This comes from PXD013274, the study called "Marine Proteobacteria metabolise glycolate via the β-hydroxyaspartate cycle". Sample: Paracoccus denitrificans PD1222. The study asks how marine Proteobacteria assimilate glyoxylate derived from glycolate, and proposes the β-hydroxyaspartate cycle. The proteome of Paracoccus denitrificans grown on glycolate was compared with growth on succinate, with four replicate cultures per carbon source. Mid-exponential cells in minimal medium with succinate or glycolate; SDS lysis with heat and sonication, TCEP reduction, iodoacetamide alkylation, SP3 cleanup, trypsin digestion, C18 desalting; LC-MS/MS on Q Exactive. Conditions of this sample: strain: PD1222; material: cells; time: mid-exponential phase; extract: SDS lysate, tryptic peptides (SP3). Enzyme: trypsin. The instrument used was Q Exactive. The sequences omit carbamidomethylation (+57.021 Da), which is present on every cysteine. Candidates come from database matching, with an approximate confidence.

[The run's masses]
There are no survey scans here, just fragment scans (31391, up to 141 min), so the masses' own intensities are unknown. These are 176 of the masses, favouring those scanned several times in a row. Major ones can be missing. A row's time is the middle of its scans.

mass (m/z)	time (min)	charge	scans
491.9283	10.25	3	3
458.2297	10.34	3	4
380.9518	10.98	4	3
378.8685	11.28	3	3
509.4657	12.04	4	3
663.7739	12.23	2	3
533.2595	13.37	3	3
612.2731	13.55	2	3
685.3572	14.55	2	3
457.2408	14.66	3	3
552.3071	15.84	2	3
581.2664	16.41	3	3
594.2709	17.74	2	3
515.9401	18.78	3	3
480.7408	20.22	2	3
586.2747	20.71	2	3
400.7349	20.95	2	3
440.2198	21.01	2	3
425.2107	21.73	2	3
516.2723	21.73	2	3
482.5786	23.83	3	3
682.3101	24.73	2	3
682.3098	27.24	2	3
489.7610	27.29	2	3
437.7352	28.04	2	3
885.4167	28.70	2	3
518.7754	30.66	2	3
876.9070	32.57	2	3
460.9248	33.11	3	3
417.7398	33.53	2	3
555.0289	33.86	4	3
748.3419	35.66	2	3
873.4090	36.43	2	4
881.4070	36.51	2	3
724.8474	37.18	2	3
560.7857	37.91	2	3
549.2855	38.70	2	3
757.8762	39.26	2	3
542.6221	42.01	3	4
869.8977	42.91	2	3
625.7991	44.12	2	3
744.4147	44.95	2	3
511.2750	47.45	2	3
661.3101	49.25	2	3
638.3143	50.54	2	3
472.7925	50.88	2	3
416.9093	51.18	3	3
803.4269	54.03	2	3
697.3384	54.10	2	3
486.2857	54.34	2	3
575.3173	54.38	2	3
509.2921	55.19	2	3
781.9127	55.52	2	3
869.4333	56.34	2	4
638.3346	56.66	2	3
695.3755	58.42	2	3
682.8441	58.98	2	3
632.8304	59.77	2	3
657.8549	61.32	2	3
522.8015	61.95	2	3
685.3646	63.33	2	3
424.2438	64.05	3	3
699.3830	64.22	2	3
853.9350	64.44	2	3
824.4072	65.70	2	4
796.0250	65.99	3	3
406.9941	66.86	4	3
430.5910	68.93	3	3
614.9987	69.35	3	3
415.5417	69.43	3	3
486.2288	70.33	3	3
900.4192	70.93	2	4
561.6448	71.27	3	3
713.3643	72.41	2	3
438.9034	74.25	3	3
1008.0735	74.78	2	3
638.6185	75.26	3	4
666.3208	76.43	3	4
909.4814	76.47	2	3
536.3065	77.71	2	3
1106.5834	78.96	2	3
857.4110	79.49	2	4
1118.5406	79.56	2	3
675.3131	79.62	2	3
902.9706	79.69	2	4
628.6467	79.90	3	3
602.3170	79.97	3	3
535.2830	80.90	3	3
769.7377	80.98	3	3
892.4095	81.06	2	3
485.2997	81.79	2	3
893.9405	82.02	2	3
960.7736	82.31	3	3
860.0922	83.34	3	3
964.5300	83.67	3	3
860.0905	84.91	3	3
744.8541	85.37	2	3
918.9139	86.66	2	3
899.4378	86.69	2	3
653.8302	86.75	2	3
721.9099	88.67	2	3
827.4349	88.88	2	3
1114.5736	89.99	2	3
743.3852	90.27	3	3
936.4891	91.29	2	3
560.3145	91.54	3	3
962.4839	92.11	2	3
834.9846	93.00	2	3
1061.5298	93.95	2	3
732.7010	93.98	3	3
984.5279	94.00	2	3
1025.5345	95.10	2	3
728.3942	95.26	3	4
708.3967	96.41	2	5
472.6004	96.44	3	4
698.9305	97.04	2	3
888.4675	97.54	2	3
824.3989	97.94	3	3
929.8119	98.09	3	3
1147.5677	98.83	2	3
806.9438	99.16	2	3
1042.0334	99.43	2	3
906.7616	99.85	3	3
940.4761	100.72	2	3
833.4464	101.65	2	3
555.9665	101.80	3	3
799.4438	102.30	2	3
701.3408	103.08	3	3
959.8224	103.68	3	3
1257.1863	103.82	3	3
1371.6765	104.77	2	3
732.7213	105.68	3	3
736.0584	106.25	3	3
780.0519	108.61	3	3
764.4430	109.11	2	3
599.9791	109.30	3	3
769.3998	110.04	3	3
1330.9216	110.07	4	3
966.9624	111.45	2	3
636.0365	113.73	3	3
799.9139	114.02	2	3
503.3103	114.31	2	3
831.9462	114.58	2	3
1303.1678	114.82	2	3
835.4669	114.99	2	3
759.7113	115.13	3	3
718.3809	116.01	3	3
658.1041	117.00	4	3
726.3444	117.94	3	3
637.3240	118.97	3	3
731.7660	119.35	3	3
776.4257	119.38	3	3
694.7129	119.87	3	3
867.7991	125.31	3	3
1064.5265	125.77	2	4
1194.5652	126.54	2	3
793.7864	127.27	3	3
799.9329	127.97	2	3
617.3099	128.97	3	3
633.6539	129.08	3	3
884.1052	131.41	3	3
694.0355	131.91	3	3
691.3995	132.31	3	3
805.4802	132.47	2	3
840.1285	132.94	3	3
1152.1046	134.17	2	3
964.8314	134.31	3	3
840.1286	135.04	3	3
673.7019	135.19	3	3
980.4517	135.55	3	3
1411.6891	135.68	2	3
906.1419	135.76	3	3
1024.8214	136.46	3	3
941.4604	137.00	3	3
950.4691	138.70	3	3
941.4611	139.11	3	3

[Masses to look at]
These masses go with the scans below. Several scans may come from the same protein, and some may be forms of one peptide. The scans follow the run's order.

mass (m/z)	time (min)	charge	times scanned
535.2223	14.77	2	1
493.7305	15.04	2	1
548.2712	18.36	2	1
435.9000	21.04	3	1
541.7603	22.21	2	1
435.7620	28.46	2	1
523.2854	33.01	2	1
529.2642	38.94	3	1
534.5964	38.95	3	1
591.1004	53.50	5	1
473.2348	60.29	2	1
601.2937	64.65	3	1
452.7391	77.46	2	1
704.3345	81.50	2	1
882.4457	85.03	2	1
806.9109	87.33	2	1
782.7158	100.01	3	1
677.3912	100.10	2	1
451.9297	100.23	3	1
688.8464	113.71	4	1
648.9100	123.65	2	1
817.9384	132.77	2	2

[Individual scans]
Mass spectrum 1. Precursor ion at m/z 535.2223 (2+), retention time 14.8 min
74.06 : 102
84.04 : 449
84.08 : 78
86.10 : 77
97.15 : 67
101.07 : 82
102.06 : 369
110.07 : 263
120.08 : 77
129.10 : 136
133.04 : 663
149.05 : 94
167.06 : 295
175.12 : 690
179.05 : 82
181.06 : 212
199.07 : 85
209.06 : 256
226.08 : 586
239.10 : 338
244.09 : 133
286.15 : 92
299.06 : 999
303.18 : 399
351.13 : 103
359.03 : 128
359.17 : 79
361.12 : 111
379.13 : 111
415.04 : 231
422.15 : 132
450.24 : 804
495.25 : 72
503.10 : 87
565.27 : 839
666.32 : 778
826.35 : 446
Peaks accounted for: immonium T = 74.06; immonium E-H2O = 84.04; immonium Q = 101.07; a1 = 102.06; immonium F = 120.08; immonium C(cam) = 133.04; y1 = 175.12; b2-H2O = 226.08; b2 = 244.09; y2-NH3 = 286.15; y2 = 303.18; y3 = 450.24; y4 = 565.27; y5 = 666.32; y6 = 826.35
Leading candidate: ENCTDFQR - firm, 99%
Source protein: L-lactate dehydrogenase (Cytochrome) (Pden_4075, A1B9E7)

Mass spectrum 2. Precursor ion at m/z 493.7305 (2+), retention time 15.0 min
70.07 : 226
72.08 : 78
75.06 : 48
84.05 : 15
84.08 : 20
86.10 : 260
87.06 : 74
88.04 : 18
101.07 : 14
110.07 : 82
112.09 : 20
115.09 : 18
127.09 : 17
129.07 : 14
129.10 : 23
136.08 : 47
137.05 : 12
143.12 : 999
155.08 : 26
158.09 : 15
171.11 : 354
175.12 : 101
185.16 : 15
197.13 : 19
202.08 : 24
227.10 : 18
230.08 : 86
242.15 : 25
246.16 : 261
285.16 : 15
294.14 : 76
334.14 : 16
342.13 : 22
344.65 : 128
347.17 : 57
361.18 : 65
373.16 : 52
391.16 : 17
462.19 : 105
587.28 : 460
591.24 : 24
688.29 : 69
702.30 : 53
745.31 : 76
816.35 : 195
Peaks accounted for: immonium P = 70.07; immonium E-H2O = 84.05; immonium L/I = 86.10; immonium N = 87.06; immonium D = 88.04; immonium R-NH3 = 112.09; a2 = 143.12; y1-NH3 = 158.09; b2 = 171.11; y1 = 175.12; internal-ND-CO = 202.08; internal-PE = 227.10; internal-ND = 230.08; y2 = 246.16; b3 = 285.16; y5++ = 294.14; internal-DPE = 342.13; y3 = 361.18; y5 = 587.28; y6 = 702.30; y7 = 816.35
Leading candidate: GINDPEDAR - firm, 99%
Source protein: L-lactate dehydrogenase (Cytochrome) (Pden_4075, A1B9E7)

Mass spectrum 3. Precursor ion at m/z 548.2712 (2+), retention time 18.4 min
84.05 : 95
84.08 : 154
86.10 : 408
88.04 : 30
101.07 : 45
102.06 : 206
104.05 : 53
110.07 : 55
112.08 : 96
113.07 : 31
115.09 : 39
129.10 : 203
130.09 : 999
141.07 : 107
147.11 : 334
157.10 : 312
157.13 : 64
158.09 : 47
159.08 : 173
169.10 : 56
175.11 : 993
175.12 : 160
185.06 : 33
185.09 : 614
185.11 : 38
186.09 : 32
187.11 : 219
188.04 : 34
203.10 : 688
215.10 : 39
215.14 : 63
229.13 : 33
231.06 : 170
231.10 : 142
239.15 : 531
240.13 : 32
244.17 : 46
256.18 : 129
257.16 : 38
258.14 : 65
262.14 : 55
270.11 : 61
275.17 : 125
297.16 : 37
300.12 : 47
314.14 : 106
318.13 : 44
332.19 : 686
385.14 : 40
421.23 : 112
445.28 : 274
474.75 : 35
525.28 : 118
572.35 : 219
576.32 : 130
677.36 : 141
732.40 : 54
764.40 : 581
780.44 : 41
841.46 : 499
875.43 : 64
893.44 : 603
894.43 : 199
Peaks accounted for: immonium E-H2O = 84.05; immonium K-NH3 = 84.08; immonium L/I = 86.10; immonium Q = 101.07; immonium E = 102.06; immonium M = 104.05; y1-H2O = 129.10; y1-NH3 = 130.09; y1 = 147.11; internal-GQ-CO = 158.09; a2 = 175.11; b2-H2O = 185.09; internal-GQ = 186.09; b2 = 203.10; internal-TE = 231.10; y2-H2O = 257.16; y2-NH3 = 258.14; y2 = 275.17; internal-TES-H2O = 300.12; b3-H2O = 314.14; internal-TES = 318.13; y3 = 332.19; y4 = 445.28; y5 = 576.32; y6 = 677.36; y7 = 764.40; y8-H2O = 875.43; y8 = 893.44
Leading candidate: TTESTMIGQK - firm, 99%
Source protein: L-lactate dehydrogenase (Cytochrome) (Pden_4075, A1B9E7)
Another precursor seems to contribute: VRPGDAALAAR (2+), giving y1 = 175.12; b2 = 256.18; b5 = 525.28; y6 = 572.35; b8 = 780.44; y9 = 841.46

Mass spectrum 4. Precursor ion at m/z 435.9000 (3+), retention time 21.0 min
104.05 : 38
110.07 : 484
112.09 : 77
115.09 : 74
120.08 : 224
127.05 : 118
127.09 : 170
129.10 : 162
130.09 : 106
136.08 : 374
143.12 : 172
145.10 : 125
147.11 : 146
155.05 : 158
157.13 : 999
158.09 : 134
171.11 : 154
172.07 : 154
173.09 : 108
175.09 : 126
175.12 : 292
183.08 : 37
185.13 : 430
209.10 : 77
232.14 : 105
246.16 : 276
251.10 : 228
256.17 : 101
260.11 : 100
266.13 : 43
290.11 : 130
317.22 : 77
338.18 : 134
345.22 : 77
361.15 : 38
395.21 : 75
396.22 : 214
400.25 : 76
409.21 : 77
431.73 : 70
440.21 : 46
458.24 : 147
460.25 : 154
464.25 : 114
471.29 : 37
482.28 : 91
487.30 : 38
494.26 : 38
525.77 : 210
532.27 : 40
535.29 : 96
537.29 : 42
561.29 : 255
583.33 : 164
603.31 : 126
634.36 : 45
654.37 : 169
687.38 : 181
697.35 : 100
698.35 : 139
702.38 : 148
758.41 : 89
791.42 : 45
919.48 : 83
Peaks accounted for: immonium M = 104.05; immonium H = 110.07; immonium R-NH3 = 112.09; internal-IG-CO = 143.12; internal-AT-CO = 145.10; a2 = 157.13; y1-NH3 = 158.09; internal-IG = 171.11; internal-AT = 173.09; y1 = 175.12; b2 = 185.13; internal-AH = 209.10; y2 = 232.14; b3 = 256.17; internal-AMG = 260.11; internal-GAH = 266.13; y3 = 345.22; y7++ = 396.22; y8++ = 431.73; y9++ = 460.25; y4 = 482.28; y10++ = 525.77; y11++ = 561.29; y5 = 583.33; y6 = 654.37; y7 = 791.42; y9 = 919.48
Leading candidate: ALAMGAHATHIGR - firm, 99%
Source protein: L-lactate dehydrogenase (Cytochrome) (Pden_4075, A1B9E7)

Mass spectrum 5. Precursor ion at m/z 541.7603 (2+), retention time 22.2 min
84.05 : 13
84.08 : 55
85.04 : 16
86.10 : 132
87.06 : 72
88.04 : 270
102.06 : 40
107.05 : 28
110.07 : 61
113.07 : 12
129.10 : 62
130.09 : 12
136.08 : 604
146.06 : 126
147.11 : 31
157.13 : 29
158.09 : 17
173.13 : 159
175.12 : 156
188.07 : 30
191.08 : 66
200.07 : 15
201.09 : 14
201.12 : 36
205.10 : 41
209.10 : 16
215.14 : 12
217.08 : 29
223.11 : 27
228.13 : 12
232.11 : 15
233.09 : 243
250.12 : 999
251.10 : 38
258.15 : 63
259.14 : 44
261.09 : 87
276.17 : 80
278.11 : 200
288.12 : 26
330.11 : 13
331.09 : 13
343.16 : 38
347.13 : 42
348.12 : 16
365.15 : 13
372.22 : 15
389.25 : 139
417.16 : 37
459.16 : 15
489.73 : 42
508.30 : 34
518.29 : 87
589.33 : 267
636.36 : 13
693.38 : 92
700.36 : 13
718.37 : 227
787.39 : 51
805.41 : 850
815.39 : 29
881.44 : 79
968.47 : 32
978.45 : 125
Peaks accounted for: immonium E-H2O = 84.05; immonium L/I = 86.10; a1 = 87.06; immonium E = 102.06; immonium Y = 136.08; y1-NH3 = 158.09; y1 = 175.12; internal-EA = 201.09; internal-IT = 215.14; internal-SE = 217.08; internal-YS-CO = 223.11; internal-YS-H2O = 233.09; a2 = 250.12; internal-YS = 251.10; y2-NH3 = 259.14; b2-NH3 = 261.09; y2 = 276.17; b2 = 278.11; internal-SEA = 288.12; b3-H2O = 347.13; b3-NH3 = 348.12; b3 = 365.15; y3-NH3 = 372.22; y3 = 389.25; internal-SEAE = 417.16; y4 = 518.29; y5 = 589.33; y6-H2O = 700.36; y6 = 718.37; y7-H2O = 787.39; y7 = 805.41; y8 = 968.47
Leading candidate: NYSEAEITR - firm, 99%
Source protein: Malate synthase G (glcB, A1B9C3)

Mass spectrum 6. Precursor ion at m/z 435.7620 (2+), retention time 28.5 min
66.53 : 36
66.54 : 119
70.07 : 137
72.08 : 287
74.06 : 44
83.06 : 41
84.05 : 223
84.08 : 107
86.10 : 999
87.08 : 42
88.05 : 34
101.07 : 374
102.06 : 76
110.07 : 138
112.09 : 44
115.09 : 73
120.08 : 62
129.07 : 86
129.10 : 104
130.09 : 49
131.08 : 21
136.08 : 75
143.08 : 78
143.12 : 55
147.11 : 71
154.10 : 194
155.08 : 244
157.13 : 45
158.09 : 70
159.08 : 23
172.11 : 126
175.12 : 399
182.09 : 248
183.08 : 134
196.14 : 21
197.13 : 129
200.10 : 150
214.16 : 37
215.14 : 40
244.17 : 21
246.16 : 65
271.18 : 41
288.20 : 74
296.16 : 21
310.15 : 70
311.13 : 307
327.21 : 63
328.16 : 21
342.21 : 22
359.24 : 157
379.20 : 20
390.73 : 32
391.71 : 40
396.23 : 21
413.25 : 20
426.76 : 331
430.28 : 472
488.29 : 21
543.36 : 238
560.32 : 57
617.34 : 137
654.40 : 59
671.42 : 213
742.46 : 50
Peaks accounted for: immonium Q-NH3 = 84.05; immonium L/I = 86.10; a1 = 101.07; immonium R-NH3 = 112.09; internal-AA-CO = 115.09; internal-AA = 143.08; y1-NH3 = 158.09; a2 = 172.11; y1 = 175.12; b2-H2O = 182.09; b2-NH3 = 183.08; b2 = 200.10; y2-NH3 = 271.18; y2 = 288.20; b3-H2O = 310.15; b3-NH3 = 311.13; b3 = 328.16; y3-NH3 = 342.21; y3 = 359.24; y4-NH3 = 413.25; precursor-H2O++ = 426.76; y4 = 430.28; y5 = 543.36; y6-NH3 = 654.40; y6 = 671.42; y7 = 742.46
Leading candidate: QAQIAALR - firm, 99%
Source protein: Malate synthase G (glcB, A1B9C3)

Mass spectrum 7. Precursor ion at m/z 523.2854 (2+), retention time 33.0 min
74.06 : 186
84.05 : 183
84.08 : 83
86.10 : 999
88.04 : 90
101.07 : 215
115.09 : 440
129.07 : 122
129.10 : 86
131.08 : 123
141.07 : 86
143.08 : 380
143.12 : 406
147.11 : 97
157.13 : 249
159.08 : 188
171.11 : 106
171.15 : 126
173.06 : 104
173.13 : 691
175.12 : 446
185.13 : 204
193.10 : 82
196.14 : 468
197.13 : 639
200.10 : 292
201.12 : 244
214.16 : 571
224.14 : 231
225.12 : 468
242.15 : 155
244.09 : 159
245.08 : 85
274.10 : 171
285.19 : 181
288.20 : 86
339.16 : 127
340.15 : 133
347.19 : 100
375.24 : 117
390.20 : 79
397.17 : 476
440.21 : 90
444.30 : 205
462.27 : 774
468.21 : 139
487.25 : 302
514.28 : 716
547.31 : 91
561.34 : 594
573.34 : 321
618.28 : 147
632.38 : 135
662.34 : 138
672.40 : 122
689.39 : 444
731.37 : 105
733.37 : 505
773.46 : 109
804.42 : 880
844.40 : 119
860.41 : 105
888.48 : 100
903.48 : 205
Peaks accounted for: immonium Q-NH3 = 84.05; immonium L/I = 86.10; immonium D = 88.04; a1 = 101.07; internal-GA = 129.07; internal-AV-CO = 143.12; internal-AV = 171.11; internal-DG = 173.06; internal-SI-CO = 173.13; y1 = 175.12; internal-SI = 201.12; a2 = 214.16; b2-H2O = 224.14; b2-NH3 = 225.12; b2 = 242.15; internal-DGA = 244.09; y2 = 288.20; b3-H2O = 339.16; b3-NH3 = 340.15; y3 = 375.24; b4-NH3 = 397.17; y4 = 462.27; b5-NH3 = 468.21; precursor-H2O++ = 514.28; y5 = 561.34; y6 = 632.38; y7 = 689.39; y8 = 804.42
Leading candidate: QLDGAVSSIR - firm, 99%
Source protein: L-lactate dehydrogenase (Cytochrome) (Pden_4075, A1B9E7)
Another precursor seems to contribute: TGDTVEGVIR (2+), giving b2 = 159.08; b3 = 274.10; y4 = 444.30; y5 = 573.34; y6 = 672.40; y7 = 773.46; y8 = 888.48

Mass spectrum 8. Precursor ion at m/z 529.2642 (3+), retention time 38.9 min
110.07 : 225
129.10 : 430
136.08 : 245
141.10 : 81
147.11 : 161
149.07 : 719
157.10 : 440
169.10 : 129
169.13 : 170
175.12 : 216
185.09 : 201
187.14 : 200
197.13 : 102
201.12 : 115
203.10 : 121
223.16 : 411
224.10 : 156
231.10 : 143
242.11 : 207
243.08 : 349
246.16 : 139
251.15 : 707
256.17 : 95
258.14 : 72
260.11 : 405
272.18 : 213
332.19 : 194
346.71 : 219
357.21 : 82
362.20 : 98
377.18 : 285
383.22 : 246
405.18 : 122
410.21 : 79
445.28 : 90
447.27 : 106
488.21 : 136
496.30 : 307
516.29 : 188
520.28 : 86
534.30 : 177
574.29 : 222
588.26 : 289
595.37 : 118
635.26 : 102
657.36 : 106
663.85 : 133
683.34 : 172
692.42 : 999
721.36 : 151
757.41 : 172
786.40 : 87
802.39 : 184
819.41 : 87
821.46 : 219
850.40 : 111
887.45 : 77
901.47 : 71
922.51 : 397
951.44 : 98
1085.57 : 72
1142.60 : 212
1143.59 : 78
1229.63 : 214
Peaks accounted for: immonium H = 110.07; immonium Y = 136.08; y1 = 175.12; internal-PSG-H2O = 224.10; internal-PSG = 242.11; b2-NH3 = 243.08; y2 = 246.16; b2 = 260.11; y6++ = 346.71; y3 = 383.22; internal-PSGY = 405.18; y4 = 496.30; y5 = 595.37; internal-PSGYTE = 635.26; y12++ = 663.85; y6 = 692.42; y7 = 821.46; y8 = 922.51; y9 = 1085.57; y10 = 1142.60; y11 = 1229.63
Leading candidate: MQPSGYTEPVLHAR - firm, 99%
Source protein: Malate synthase G (glcB, A1B9C3)
Another precursor seems to contribute: HIPVSVTEEM[Oxidation]IGQK (3+), giving y1 = 147.11; b2 = 251.15; y3 = 332.19; y4 = 445.28; b4 = 447.27; b5 = 534.30; y6 = 721.36; y7 = 850.40; y8 = 951.44

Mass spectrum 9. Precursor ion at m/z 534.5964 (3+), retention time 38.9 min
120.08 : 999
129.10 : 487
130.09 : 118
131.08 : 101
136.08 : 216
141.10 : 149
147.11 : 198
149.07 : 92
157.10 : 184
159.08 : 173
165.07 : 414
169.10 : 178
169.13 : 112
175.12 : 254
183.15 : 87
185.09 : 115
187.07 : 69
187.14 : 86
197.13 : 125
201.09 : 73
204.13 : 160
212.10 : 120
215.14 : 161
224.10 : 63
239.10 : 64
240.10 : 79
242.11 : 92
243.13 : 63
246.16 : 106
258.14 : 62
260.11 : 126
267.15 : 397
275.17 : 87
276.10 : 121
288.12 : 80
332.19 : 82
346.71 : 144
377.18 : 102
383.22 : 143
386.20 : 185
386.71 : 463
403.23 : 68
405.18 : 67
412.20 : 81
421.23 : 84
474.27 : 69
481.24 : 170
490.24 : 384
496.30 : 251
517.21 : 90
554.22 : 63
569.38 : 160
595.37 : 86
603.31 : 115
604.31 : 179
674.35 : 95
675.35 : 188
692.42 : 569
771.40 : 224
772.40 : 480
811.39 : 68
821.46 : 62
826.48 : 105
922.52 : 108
Compared with scan 8, the neutral mass is about 16.00 Da heavier. The peaks in common include scan 8's y2, y3, y4, y5, y6, y6++, y7 and y8. Moved by the same mass: that scan's b2 to 276.10.
Peaks accounted for: immonium Y = 136.08; y1 = 175.12; b2-CH4SO = 212.10; y2 = 246.16; b2 = 276.10; y6++ = 346.71; y3 = 383.22; y4 = 496.30; y5 = 595.37; y6 = 692.42; y7 = 821.46; y8 = 922.52
Leading candidate: M[Oxidation]QPSGYTEPVLHAR - firm, 99%
Source protein: Malate synthase G (glcB, A1B9C3)
Another precursor seems to contribute: FFPAEAAGGAK (2+), giving y1 = 147.11; y3 = 275.17; y4 = 332.19; y5 = 403.23; y6 = 474.27; y7 = 603.31; y8 = 674.35; y9 = 771.40

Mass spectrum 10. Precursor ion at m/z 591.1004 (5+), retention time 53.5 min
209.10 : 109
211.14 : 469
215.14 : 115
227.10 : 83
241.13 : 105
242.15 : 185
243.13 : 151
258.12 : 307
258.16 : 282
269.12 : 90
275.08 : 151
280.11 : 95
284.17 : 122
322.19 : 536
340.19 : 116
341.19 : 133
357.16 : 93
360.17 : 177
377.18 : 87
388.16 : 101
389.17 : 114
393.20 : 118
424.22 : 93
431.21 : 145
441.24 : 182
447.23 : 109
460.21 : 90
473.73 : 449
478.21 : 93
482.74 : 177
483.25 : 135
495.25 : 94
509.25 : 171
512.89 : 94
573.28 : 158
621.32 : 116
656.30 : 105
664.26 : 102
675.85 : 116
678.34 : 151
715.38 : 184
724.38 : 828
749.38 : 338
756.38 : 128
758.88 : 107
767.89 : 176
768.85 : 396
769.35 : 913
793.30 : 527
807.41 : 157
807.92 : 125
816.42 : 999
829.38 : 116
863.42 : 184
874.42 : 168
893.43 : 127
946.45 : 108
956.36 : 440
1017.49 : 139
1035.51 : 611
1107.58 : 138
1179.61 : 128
Peaks accounted for: internal-AH = 209.10; internal-TL = 215.14; internal-AW = 258.12; y2 = 284.17; b3 = 322.19; internal-PMAG = 357.16; y3 = 447.23; b10-H2O++ = 473.73; b10++ = 482.74; y13+++ = 483.25; y8-NH3++ = 495.25; b11-H2O++ = 509.25; b6 = 621.32; y12++ = 675.85; b7 = 678.34; y13-H2O++ = 715.38; y13++ = 724.38; b8 = 749.38; y6 = 756.38; y14-H2O++ = 758.88; y14++ = 767.89; y15-H2O++ = 807.41; y15++ = 816.42; b9 = 863.42; y7 = 893.43; b10-H2O = 946.45; b11-H2O = 1017.49; b11 = 1035.51; y9 = 1107.58
Leading candidate: IAHPMAGANTAWVPSPTAATLHATHYHK - firm, 99%
Source protein: Malate synthase G (glcB, A1B9C3)

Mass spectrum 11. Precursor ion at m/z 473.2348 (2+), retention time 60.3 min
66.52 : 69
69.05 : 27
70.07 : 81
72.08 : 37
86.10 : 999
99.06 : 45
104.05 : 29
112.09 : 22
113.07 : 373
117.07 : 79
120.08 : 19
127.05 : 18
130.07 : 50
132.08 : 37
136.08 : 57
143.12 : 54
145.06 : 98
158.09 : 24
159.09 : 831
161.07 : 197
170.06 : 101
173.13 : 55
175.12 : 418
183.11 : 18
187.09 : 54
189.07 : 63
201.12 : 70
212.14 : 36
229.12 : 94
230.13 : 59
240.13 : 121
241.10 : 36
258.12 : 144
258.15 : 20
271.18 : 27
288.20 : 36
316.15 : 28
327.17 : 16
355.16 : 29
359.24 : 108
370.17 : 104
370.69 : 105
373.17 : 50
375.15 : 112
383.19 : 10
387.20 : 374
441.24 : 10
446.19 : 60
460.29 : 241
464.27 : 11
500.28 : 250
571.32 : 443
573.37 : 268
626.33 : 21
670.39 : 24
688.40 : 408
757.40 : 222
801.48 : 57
Peaks accounted for: immonium P = 70.07; immonium L/I = 86.10; immonium M = 104.05; immonium R-NH3 = 112.09; y1-NH3 = 158.09; immonium W = 159.09; a2 = 161.07; y1 = 175.12; b2 = 189.07; internal-WA-CO = 230.13; internal-WA = 258.12; y3-NH3 = 370.17; y6-NH3++ = 370.69; b3 = 375.15; y3 = 387.20; b4 = 446.19; y4 = 500.28; y5 = 571.32; y6 = 757.40
Leading candidate: GMWAIPDR - firm, 99%
Source protein: Malate synthase G (glcB, A1B9C3)
Another precursor seems to contribute: GSLDLTALR (2+), giving b2 = 145.06; b3 = 258.15; y2 = 288.20; y3 = 359.24; b4 = 373.17; y4 = 460.29; y5 = 573.37; y6 = 688.40; y7 = 801.48

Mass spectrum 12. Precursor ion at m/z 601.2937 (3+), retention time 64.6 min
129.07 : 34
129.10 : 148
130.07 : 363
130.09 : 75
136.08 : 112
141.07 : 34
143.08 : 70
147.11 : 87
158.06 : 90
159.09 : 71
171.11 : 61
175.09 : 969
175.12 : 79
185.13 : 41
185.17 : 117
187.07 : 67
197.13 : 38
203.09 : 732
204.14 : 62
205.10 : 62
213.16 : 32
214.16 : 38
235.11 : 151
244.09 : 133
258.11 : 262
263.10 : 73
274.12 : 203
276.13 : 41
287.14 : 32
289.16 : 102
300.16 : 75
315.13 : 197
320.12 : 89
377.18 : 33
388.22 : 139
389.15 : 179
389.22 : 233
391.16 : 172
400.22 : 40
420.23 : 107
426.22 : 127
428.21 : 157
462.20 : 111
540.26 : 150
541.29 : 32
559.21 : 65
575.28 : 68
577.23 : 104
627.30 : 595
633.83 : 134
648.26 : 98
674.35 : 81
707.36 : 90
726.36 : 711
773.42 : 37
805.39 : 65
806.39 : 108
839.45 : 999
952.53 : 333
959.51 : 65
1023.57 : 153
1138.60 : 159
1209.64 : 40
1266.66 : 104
Peaks accounted for: internal-GA = 129.07; internal-AA = 143.08; a2 = 175.09; y1 = 175.12; internal-AI = 185.13; internal-IV-CO = 185.17; internal-AD = 187.07; b2 = 203.09; internal-FG = 205.10; internal-IV = 213.16; internal-DF-CO = 235.11; internal-GAD = 244.09; internal-AAD = 258.11; internal-DF = 263.10; b3 = 274.12; internal-FGA = 276.13; y3 = 289.16; internal-DAI = 300.16; internal-GADA = 315.13; internal-DFG = 320.12; b4 = 389.15; internal-ADFG = 391.16; y8++ = 420.23; y4 = 426.22; y5 = 540.26; y6 = 627.30; y13++ = 633.83; y14++ = 707.36; y7 = 726.36; y8 = 839.45; y9 = 952.53; y10 = 1023.57; y11 = 1138.60; y12 = 1209.64; y13 = 1266.66
Leading candidate: MAADFGADAIIVSNHGGR - firm, 99%
Source protein: L-lactate dehydrogenase (Cytochrome) (Pden_4075, A1B9E7)

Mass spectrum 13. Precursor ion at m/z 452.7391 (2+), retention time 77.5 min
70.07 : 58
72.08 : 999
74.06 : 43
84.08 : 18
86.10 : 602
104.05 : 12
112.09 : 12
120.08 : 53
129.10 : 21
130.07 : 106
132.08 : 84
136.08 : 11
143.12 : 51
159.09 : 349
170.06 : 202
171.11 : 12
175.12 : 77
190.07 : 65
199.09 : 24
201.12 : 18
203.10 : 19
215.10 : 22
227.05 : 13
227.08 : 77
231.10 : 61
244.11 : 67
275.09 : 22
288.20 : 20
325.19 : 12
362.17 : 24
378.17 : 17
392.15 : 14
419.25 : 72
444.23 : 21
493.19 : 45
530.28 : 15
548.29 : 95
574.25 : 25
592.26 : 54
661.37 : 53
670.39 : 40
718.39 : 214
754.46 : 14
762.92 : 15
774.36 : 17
Peaks accounted for: immonium L/I = 86.10; immonium M = 104.05; immonium R-NH3 = 112.09; internal-GI-CO = 143.12; immonium W = 159.09; internal-GI = 171.11; y1 = 175.12; b2 = 244.11; y2 = 288.20; y3 = 419.25; precursor-NH3++ = 444.23; y4-H2O = 530.28; y4 = 548.29; y5 = 661.37; y6 = 718.39
Leading candidate: WGIEMLR - firm, 99%
Source protein: L-lactate dehydrogenase (Cytochrome) (Pden_4075, A1B9E7)

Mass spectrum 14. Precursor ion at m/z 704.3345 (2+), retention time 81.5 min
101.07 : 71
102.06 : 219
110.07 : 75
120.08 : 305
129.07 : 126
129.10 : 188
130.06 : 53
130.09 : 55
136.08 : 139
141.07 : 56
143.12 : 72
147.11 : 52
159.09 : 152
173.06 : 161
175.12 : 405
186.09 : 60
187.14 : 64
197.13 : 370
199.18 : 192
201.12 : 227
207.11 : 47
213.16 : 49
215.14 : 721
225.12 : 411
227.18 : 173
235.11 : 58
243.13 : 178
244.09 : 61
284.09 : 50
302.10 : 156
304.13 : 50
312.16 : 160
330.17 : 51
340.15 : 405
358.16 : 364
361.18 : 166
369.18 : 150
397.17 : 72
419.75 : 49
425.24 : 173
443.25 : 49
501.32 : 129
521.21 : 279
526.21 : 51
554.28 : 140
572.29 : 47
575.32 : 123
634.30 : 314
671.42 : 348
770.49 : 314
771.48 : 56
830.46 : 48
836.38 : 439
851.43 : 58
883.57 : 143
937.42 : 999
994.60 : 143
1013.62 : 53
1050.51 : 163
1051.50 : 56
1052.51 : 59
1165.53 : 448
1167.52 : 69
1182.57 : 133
Peaks accounted for: a1 = 102.06; y1 = 175.12; a2 = 215.14; b2-H2O = 225.12; b2 = 243.13; internal-TMA = 304.13; a3 = 330.17; b3-H2O = 340.15; b3 = 358.16; y3 = 361.18; internal-LDIT = 443.25; y4 = 521.21; b5-H2O = 554.28; b5 = 572.29; y5 = 634.30; y7 = 836.38; y8 = 937.42; y9 = 1050.51; y10 = 1165.53
Leading candidate: ELDITMALCGER - firm, 99%
Source protein: L-lactate dehydrogenase (Cytochrome) (Pden_4075, A1B9E7)

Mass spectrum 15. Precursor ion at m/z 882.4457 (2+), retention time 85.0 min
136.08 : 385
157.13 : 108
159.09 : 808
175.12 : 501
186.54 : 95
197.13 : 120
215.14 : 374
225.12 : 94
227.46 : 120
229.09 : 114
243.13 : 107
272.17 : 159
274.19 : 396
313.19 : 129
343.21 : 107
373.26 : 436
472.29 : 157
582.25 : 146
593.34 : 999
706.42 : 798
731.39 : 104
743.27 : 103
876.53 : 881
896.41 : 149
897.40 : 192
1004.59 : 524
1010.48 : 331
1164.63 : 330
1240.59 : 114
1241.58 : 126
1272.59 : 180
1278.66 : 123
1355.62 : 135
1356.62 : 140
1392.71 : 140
Peaks accounted for: immonium Y = 136.08; y1 = 175.12; a2 = 215.14; b2-H2O = 225.12; internal-NN = 229.09; b2 = 243.13; y2 = 274.19; y3 = 373.26; b5-H2O = 582.25; y5 = 593.34; y6 = 706.42; b6-NH3 = 743.27; y8 = 876.53; y9 = 1004.59; y10 = 1164.63; y11 = 1278.66; y12 = 1392.71
Leading candidate: ELENNCQGILGYVVR - good, 90%
Source protein: Malate synthase G (glcB, A1B9C3)

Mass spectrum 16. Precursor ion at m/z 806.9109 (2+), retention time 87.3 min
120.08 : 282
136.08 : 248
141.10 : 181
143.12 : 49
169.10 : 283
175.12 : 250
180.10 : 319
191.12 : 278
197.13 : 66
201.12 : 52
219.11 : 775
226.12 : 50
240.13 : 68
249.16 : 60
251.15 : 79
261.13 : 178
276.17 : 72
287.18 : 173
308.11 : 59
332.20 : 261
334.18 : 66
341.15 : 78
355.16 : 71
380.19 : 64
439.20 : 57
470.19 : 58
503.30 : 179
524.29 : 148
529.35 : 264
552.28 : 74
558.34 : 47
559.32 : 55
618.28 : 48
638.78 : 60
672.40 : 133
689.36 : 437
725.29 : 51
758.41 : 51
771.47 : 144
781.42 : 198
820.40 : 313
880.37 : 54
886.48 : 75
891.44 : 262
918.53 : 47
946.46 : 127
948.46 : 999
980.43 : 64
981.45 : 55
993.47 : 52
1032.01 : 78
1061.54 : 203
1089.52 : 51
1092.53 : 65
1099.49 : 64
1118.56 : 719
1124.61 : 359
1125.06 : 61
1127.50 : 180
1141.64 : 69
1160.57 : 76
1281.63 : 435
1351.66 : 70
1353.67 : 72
Peaks accounted for: immonium F = 120.08; immonium Y = 136.08; y1 = 175.12; a2 = 191.12; internal-VT = 201.12; b2 = 219.11; y2 = 276.17; b3 = 332.20; internal-IYG = 334.18; y5 = 503.30; a5 = 524.29; b5 = 552.28; y7 = 689.36; y8 = 820.40; y9 = 891.44; y10 = 948.46; y11 = 1061.54; y12 = 1118.56; y13 = 1281.63
Leading candidate: AFIYGLGAMGEAGVTR - firm, 99%
Source protein: L-lactate dehydrogenase (Cytochrome) (Pden_4075, A1B9E7)

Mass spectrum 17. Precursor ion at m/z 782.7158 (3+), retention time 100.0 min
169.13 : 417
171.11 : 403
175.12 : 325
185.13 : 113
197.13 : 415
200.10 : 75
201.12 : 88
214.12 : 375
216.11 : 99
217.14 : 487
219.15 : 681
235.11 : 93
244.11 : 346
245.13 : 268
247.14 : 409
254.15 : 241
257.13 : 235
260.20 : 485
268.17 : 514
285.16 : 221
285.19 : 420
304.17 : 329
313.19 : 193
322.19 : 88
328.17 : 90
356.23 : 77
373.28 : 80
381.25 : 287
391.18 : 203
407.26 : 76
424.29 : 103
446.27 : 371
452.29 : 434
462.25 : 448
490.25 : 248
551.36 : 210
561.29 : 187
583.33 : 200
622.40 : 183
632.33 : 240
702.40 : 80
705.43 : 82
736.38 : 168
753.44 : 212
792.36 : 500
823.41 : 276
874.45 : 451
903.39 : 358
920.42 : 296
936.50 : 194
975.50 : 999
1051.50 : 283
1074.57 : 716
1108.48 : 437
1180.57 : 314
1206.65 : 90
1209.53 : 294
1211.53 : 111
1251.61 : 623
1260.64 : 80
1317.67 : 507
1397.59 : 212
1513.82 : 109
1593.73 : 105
Peaks accounted for: b2 = 171.11; internal-PVG = 254.15; y2 = 260.20; internal-PVA = 268.17; internal-MPV = 328.17; internal-PVAL = 381.25; y4 = 446.27; internal-PVALA = 452.29; y5 = 561.29; y6 = 632.33; b8 = 753.44; y7 = 792.36; y8-NH3 = 903.39; y8 = 920.42; y10 = 1108.48; y11 = 1209.53; y13 = 1397.59; y15 = 1593.73
Leading candidate: VAMPVALAPVGMTGMQCADGEIK - firm, 99%
Source protein: L-lactate dehydrogenase (Cytochrome) (Pden_4075, A1B9E7)
Another precursor seems to contribute: VFGWVTGDEEALLK (2+), giving b2 = 247.14; b3 = 304.17; y3 = 373.28; b4 = 490.25; y6 = 702.40; y8 = 874.45; y9 = 975.50; y10 = 1074.57; y11 = 1260.64; y12 = 1317.67

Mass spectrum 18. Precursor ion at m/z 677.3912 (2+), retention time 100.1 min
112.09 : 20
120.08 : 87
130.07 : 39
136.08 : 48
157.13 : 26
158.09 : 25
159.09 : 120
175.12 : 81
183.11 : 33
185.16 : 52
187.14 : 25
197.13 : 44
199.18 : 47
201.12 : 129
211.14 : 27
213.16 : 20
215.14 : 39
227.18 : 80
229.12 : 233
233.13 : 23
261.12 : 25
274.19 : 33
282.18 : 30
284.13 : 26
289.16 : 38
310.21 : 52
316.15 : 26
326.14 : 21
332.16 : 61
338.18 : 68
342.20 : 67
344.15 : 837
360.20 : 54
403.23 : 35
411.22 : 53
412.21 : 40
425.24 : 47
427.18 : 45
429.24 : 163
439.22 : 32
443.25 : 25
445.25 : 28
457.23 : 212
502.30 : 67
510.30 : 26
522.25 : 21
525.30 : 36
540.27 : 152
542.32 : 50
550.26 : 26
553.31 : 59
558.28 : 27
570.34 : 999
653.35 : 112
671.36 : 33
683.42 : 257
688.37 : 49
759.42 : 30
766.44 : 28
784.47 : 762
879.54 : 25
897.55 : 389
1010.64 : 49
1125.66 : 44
Peaks accounted for: immonium R-NH3 = 112.09; y1-NH3 = 158.09; y1 = 175.12; internal-LT-CO = 187.14; internal-LT-H2O = 197.13; internal-LL-CO = 199.18; a2 = 201.12; internal-IP = 211.14; internal-LT = 215.14; internal-LL = 227.18; b2 = 229.12; internal-PLA = 282.18; y3 = 289.16; a3 = 316.15; b3-H2O = 326.14; internal-DLL = 342.20; b3 = 344.15; y4 = 360.20; a4 = 429.24; b4-H2O = 439.22; internal-DLLT = 443.25; b4 = 457.23; y6-NH3 = 553.31; y6 = 570.34; b6-H2O = 653.35; b6 = 671.36; y7 = 683.42; b7-H2O = 766.44; y8 = 784.47; y9-H2O = 879.54; y9 = 897.55; y10 = 1010.64; y11 = 1125.66
Leading candidate: LDDLLTIPLAGGR - firm, 99%
Source protein: Malate synthase G (glcB, A1B9C3)

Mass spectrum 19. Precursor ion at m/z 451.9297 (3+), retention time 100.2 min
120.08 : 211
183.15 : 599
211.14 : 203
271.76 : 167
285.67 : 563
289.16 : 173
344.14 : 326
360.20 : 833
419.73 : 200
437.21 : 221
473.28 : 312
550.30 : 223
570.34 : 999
The same neutral mass as scan 18, at another charge and at about the same time. Recurring here: scan 18's b3, y3, y4 and y6.
Peaks accounted for: internal-IP-CO = 183.15; internal-IP = 211.14; y6++ = 285.67; y3 = 289.16; b3 = 344.14; y4 = 360.20; y5 = 473.28; y6 = 570.34
Leading candidate: LDDLLTIPLAGGR - good, 90%
Source protein: Malate synthase G (glcB, A1B9C3)

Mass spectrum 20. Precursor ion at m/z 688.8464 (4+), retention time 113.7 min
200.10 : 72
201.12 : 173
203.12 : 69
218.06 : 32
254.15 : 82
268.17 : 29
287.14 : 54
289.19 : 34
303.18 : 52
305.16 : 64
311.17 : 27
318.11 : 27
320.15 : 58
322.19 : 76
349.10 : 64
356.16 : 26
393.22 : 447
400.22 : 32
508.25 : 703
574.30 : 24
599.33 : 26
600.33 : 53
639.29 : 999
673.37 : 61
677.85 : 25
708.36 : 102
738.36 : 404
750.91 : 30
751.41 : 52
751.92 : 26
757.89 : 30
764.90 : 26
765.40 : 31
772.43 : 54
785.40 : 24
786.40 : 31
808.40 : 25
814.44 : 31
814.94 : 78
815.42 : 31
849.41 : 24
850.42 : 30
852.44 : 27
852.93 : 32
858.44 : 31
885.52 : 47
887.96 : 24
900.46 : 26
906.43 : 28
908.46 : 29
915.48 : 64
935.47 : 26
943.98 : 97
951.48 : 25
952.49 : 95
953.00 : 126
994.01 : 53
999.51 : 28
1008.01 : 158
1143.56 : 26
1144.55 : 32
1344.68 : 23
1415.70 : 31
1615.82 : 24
Peaks accounted for: internal-AQ = 200.10; b2 = 201.12; b3-H2O = 254.15; internal-SAQ = 287.14; y2-NH3 = 305.16; internal-MDA = 318.11; y5++ = 320.15; y2 = 322.19; y3 = 393.22; b4 = 400.22; y4 = 508.25; b6 = 600.33; y5 = 639.29; b13++ = 708.36; y6 = 738.36; b14++ = 764.90; b14++ iso1 = 765.40; b15++ = 814.44; b17++ = 915.48; b18-NH3++ = 935.47; b18++ = 943.98; b19-NH3++ = 999.51; b19++ = 1008.01
Leading candidate: ISAQSLANWLHHGIVSDGQVMDAFR - firm, 99%
Source protein: Malate synthase G (glcB, A1B9C3)

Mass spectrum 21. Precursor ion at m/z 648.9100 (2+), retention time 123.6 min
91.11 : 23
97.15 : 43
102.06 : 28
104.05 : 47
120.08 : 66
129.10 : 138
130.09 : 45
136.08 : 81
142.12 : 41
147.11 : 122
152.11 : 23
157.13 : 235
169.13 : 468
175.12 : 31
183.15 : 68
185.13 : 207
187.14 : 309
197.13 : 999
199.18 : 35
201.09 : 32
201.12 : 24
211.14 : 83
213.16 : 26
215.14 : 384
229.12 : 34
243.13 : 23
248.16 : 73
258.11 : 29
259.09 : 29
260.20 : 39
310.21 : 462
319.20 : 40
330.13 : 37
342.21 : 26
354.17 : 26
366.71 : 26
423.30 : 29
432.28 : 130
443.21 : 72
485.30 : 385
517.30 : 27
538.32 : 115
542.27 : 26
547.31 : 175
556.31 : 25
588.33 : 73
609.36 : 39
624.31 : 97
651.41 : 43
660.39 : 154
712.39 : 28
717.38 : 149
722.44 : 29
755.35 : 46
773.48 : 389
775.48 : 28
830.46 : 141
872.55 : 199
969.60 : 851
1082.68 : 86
Peaks accounted for: y1-H2O = 129.10; y1-NH3 = 130.09; y1 = 147.11; internal-LA-CO = 157.13; internal-LP-CO = 183.15; internal-LA = 185.13; a2 = 187.14; b2-H2O = 197.13; internal-LD-CO = 201.12; internal-LP = 211.14; internal-VL = 213.16; b2 = 215.14; internal-LD = 229.12; y2 = 248.16; b3-H2O = 310.21; y3 = 319.20; internal-LLD = 342.21; internal-LPVL = 423.30; y4 = 432.28; y9++ = 485.30; internal-PVLLD = 538.32; y5 = 547.31; internal-PVLLDL = 651.41; y6 = 660.39; y7 = 773.48; y8 = 872.55; y9 = 969.60; y10 = 1082.68
Leading candidate: LTLPVLLDLATK - firm, 99%
Source protein: L-lactate dehydrogenase (Cytochrome) (Pden_4075, A1B9E7)

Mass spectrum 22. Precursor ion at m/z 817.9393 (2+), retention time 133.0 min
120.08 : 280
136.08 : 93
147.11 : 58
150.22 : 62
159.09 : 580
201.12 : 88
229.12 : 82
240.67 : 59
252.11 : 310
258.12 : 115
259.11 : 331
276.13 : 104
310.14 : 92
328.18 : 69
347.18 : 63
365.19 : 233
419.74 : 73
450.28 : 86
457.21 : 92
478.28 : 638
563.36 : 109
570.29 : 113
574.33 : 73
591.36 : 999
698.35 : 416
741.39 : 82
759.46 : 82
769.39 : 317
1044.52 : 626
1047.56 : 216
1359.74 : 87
Peaks accounted for: immonium F = 120.08; immonium W = 159.09; b2 = 252.11; y2-H2O = 258.12; y2 = 276.13; internal-PPD = 310.14; b3-H2O = 347.18; b3 = 365.19; a4 = 450.28; internal-PPDF = 457.21; b4 = 478.28; a5 = 563.36; internal-PPDFL = 570.29; b5-NH3 = 574.33; b5 = 591.36; internal-PPDFLQ = 698.35; y9 = 1044.52; b9 = 1047.56; b12 = 1359.74
Leading candidate: HNLLIPPDFLQAWA - good, 90%
Source protein: L-lactate dehydrogenase (Cytochrome) (Pden_4075, A1B9E7)

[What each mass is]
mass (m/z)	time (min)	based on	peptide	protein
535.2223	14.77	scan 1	ENCTDFQR	L-lactate dehydrogenase (Cytochrome) (A1B9E7)
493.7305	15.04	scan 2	GINDPEDAR	L-lactate dehydrogenase (Cytochrome) (A1B9E7)
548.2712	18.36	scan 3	TTESTMIGQK	L-lactate dehydrogenase (Cytochrome) (A1B9E7)
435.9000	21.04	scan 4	ALAMGAHATHIGR	L-lactate dehydrogenase (Cytochrome) (A1B9E7)
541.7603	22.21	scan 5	NYSEAEITR	glcB
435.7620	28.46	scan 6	QAQIAALR	glcB
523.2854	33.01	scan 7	QLDGAVSSIR	L-lactate dehydrogenase (Cytochrome) (A1B9E7)
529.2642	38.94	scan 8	MQPSGYTEPVLHAR	glcB
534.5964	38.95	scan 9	M[Oxidation]QPSGYTEPVLHAR	glcB
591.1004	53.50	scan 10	IAHPMAGANTAWVPSPTAATLHATHYHK	glcB
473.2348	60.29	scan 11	GMWAIPDR	glcB
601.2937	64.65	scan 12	MAADFGADAIIVSNHGGR	L-lactate dehydrogenase (Cytochrome) (A1B9E7)
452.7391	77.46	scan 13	WGIEMLR	L-lactate dehydrogenase (Cytochrome) (A1B9E7)
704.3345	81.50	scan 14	ELDITMALCGER	L-lactate dehydrogenase (Cytochrome) (A1B9E7)
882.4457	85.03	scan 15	ELENNCQGILGYVVR	glcB
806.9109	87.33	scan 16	AFIYGLGAMGEAGVTR	L-lactate dehydrogenase (Cytochrome) (A1B9E7)
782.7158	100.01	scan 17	VAMPVALAPVGMTGMQCADGEIK	L-lactate dehydrogenase (Cytochrome) (A1B9E7)
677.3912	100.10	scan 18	LDDLLTIPLAGGR	glcB
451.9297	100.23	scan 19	LDDLLTIPLAGGR	glcB
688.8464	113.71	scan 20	ISAQSLANWLHHGIVSDGQVMDAFR	glcB
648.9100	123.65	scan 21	LTLPVLLDLATK	L-lactate dehydrogenase (Cytochrome) (A1B9E7)
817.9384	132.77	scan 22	HNLLIPPDFLQAWA	L-lactate dehydrogenase (Cytochrome) (A1B9E7)

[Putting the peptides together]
- Scans 1, 2, 3, 4, 7, 12, 13, 14, 16, 17, 21 and 22: 12 peptides of L-lactate dehydrogenase (Cytochrome) (Pden_4075, A1B9E7). These scans cover residues 38-45, 60-92, 179-190, 193-199, 253-289, 319-347, 355-366 and 374-387 of its 387 residues.
- Scans 5, 6, 8, 9, 10, 11, 15, 18, 19 and 20: 8 peptides of Malate synthase G (glcB, A1B9C3). These scans cover residues 499-506, 515-542, 549-556, 561-597, 625-649 and 689-702 of its 715 residues.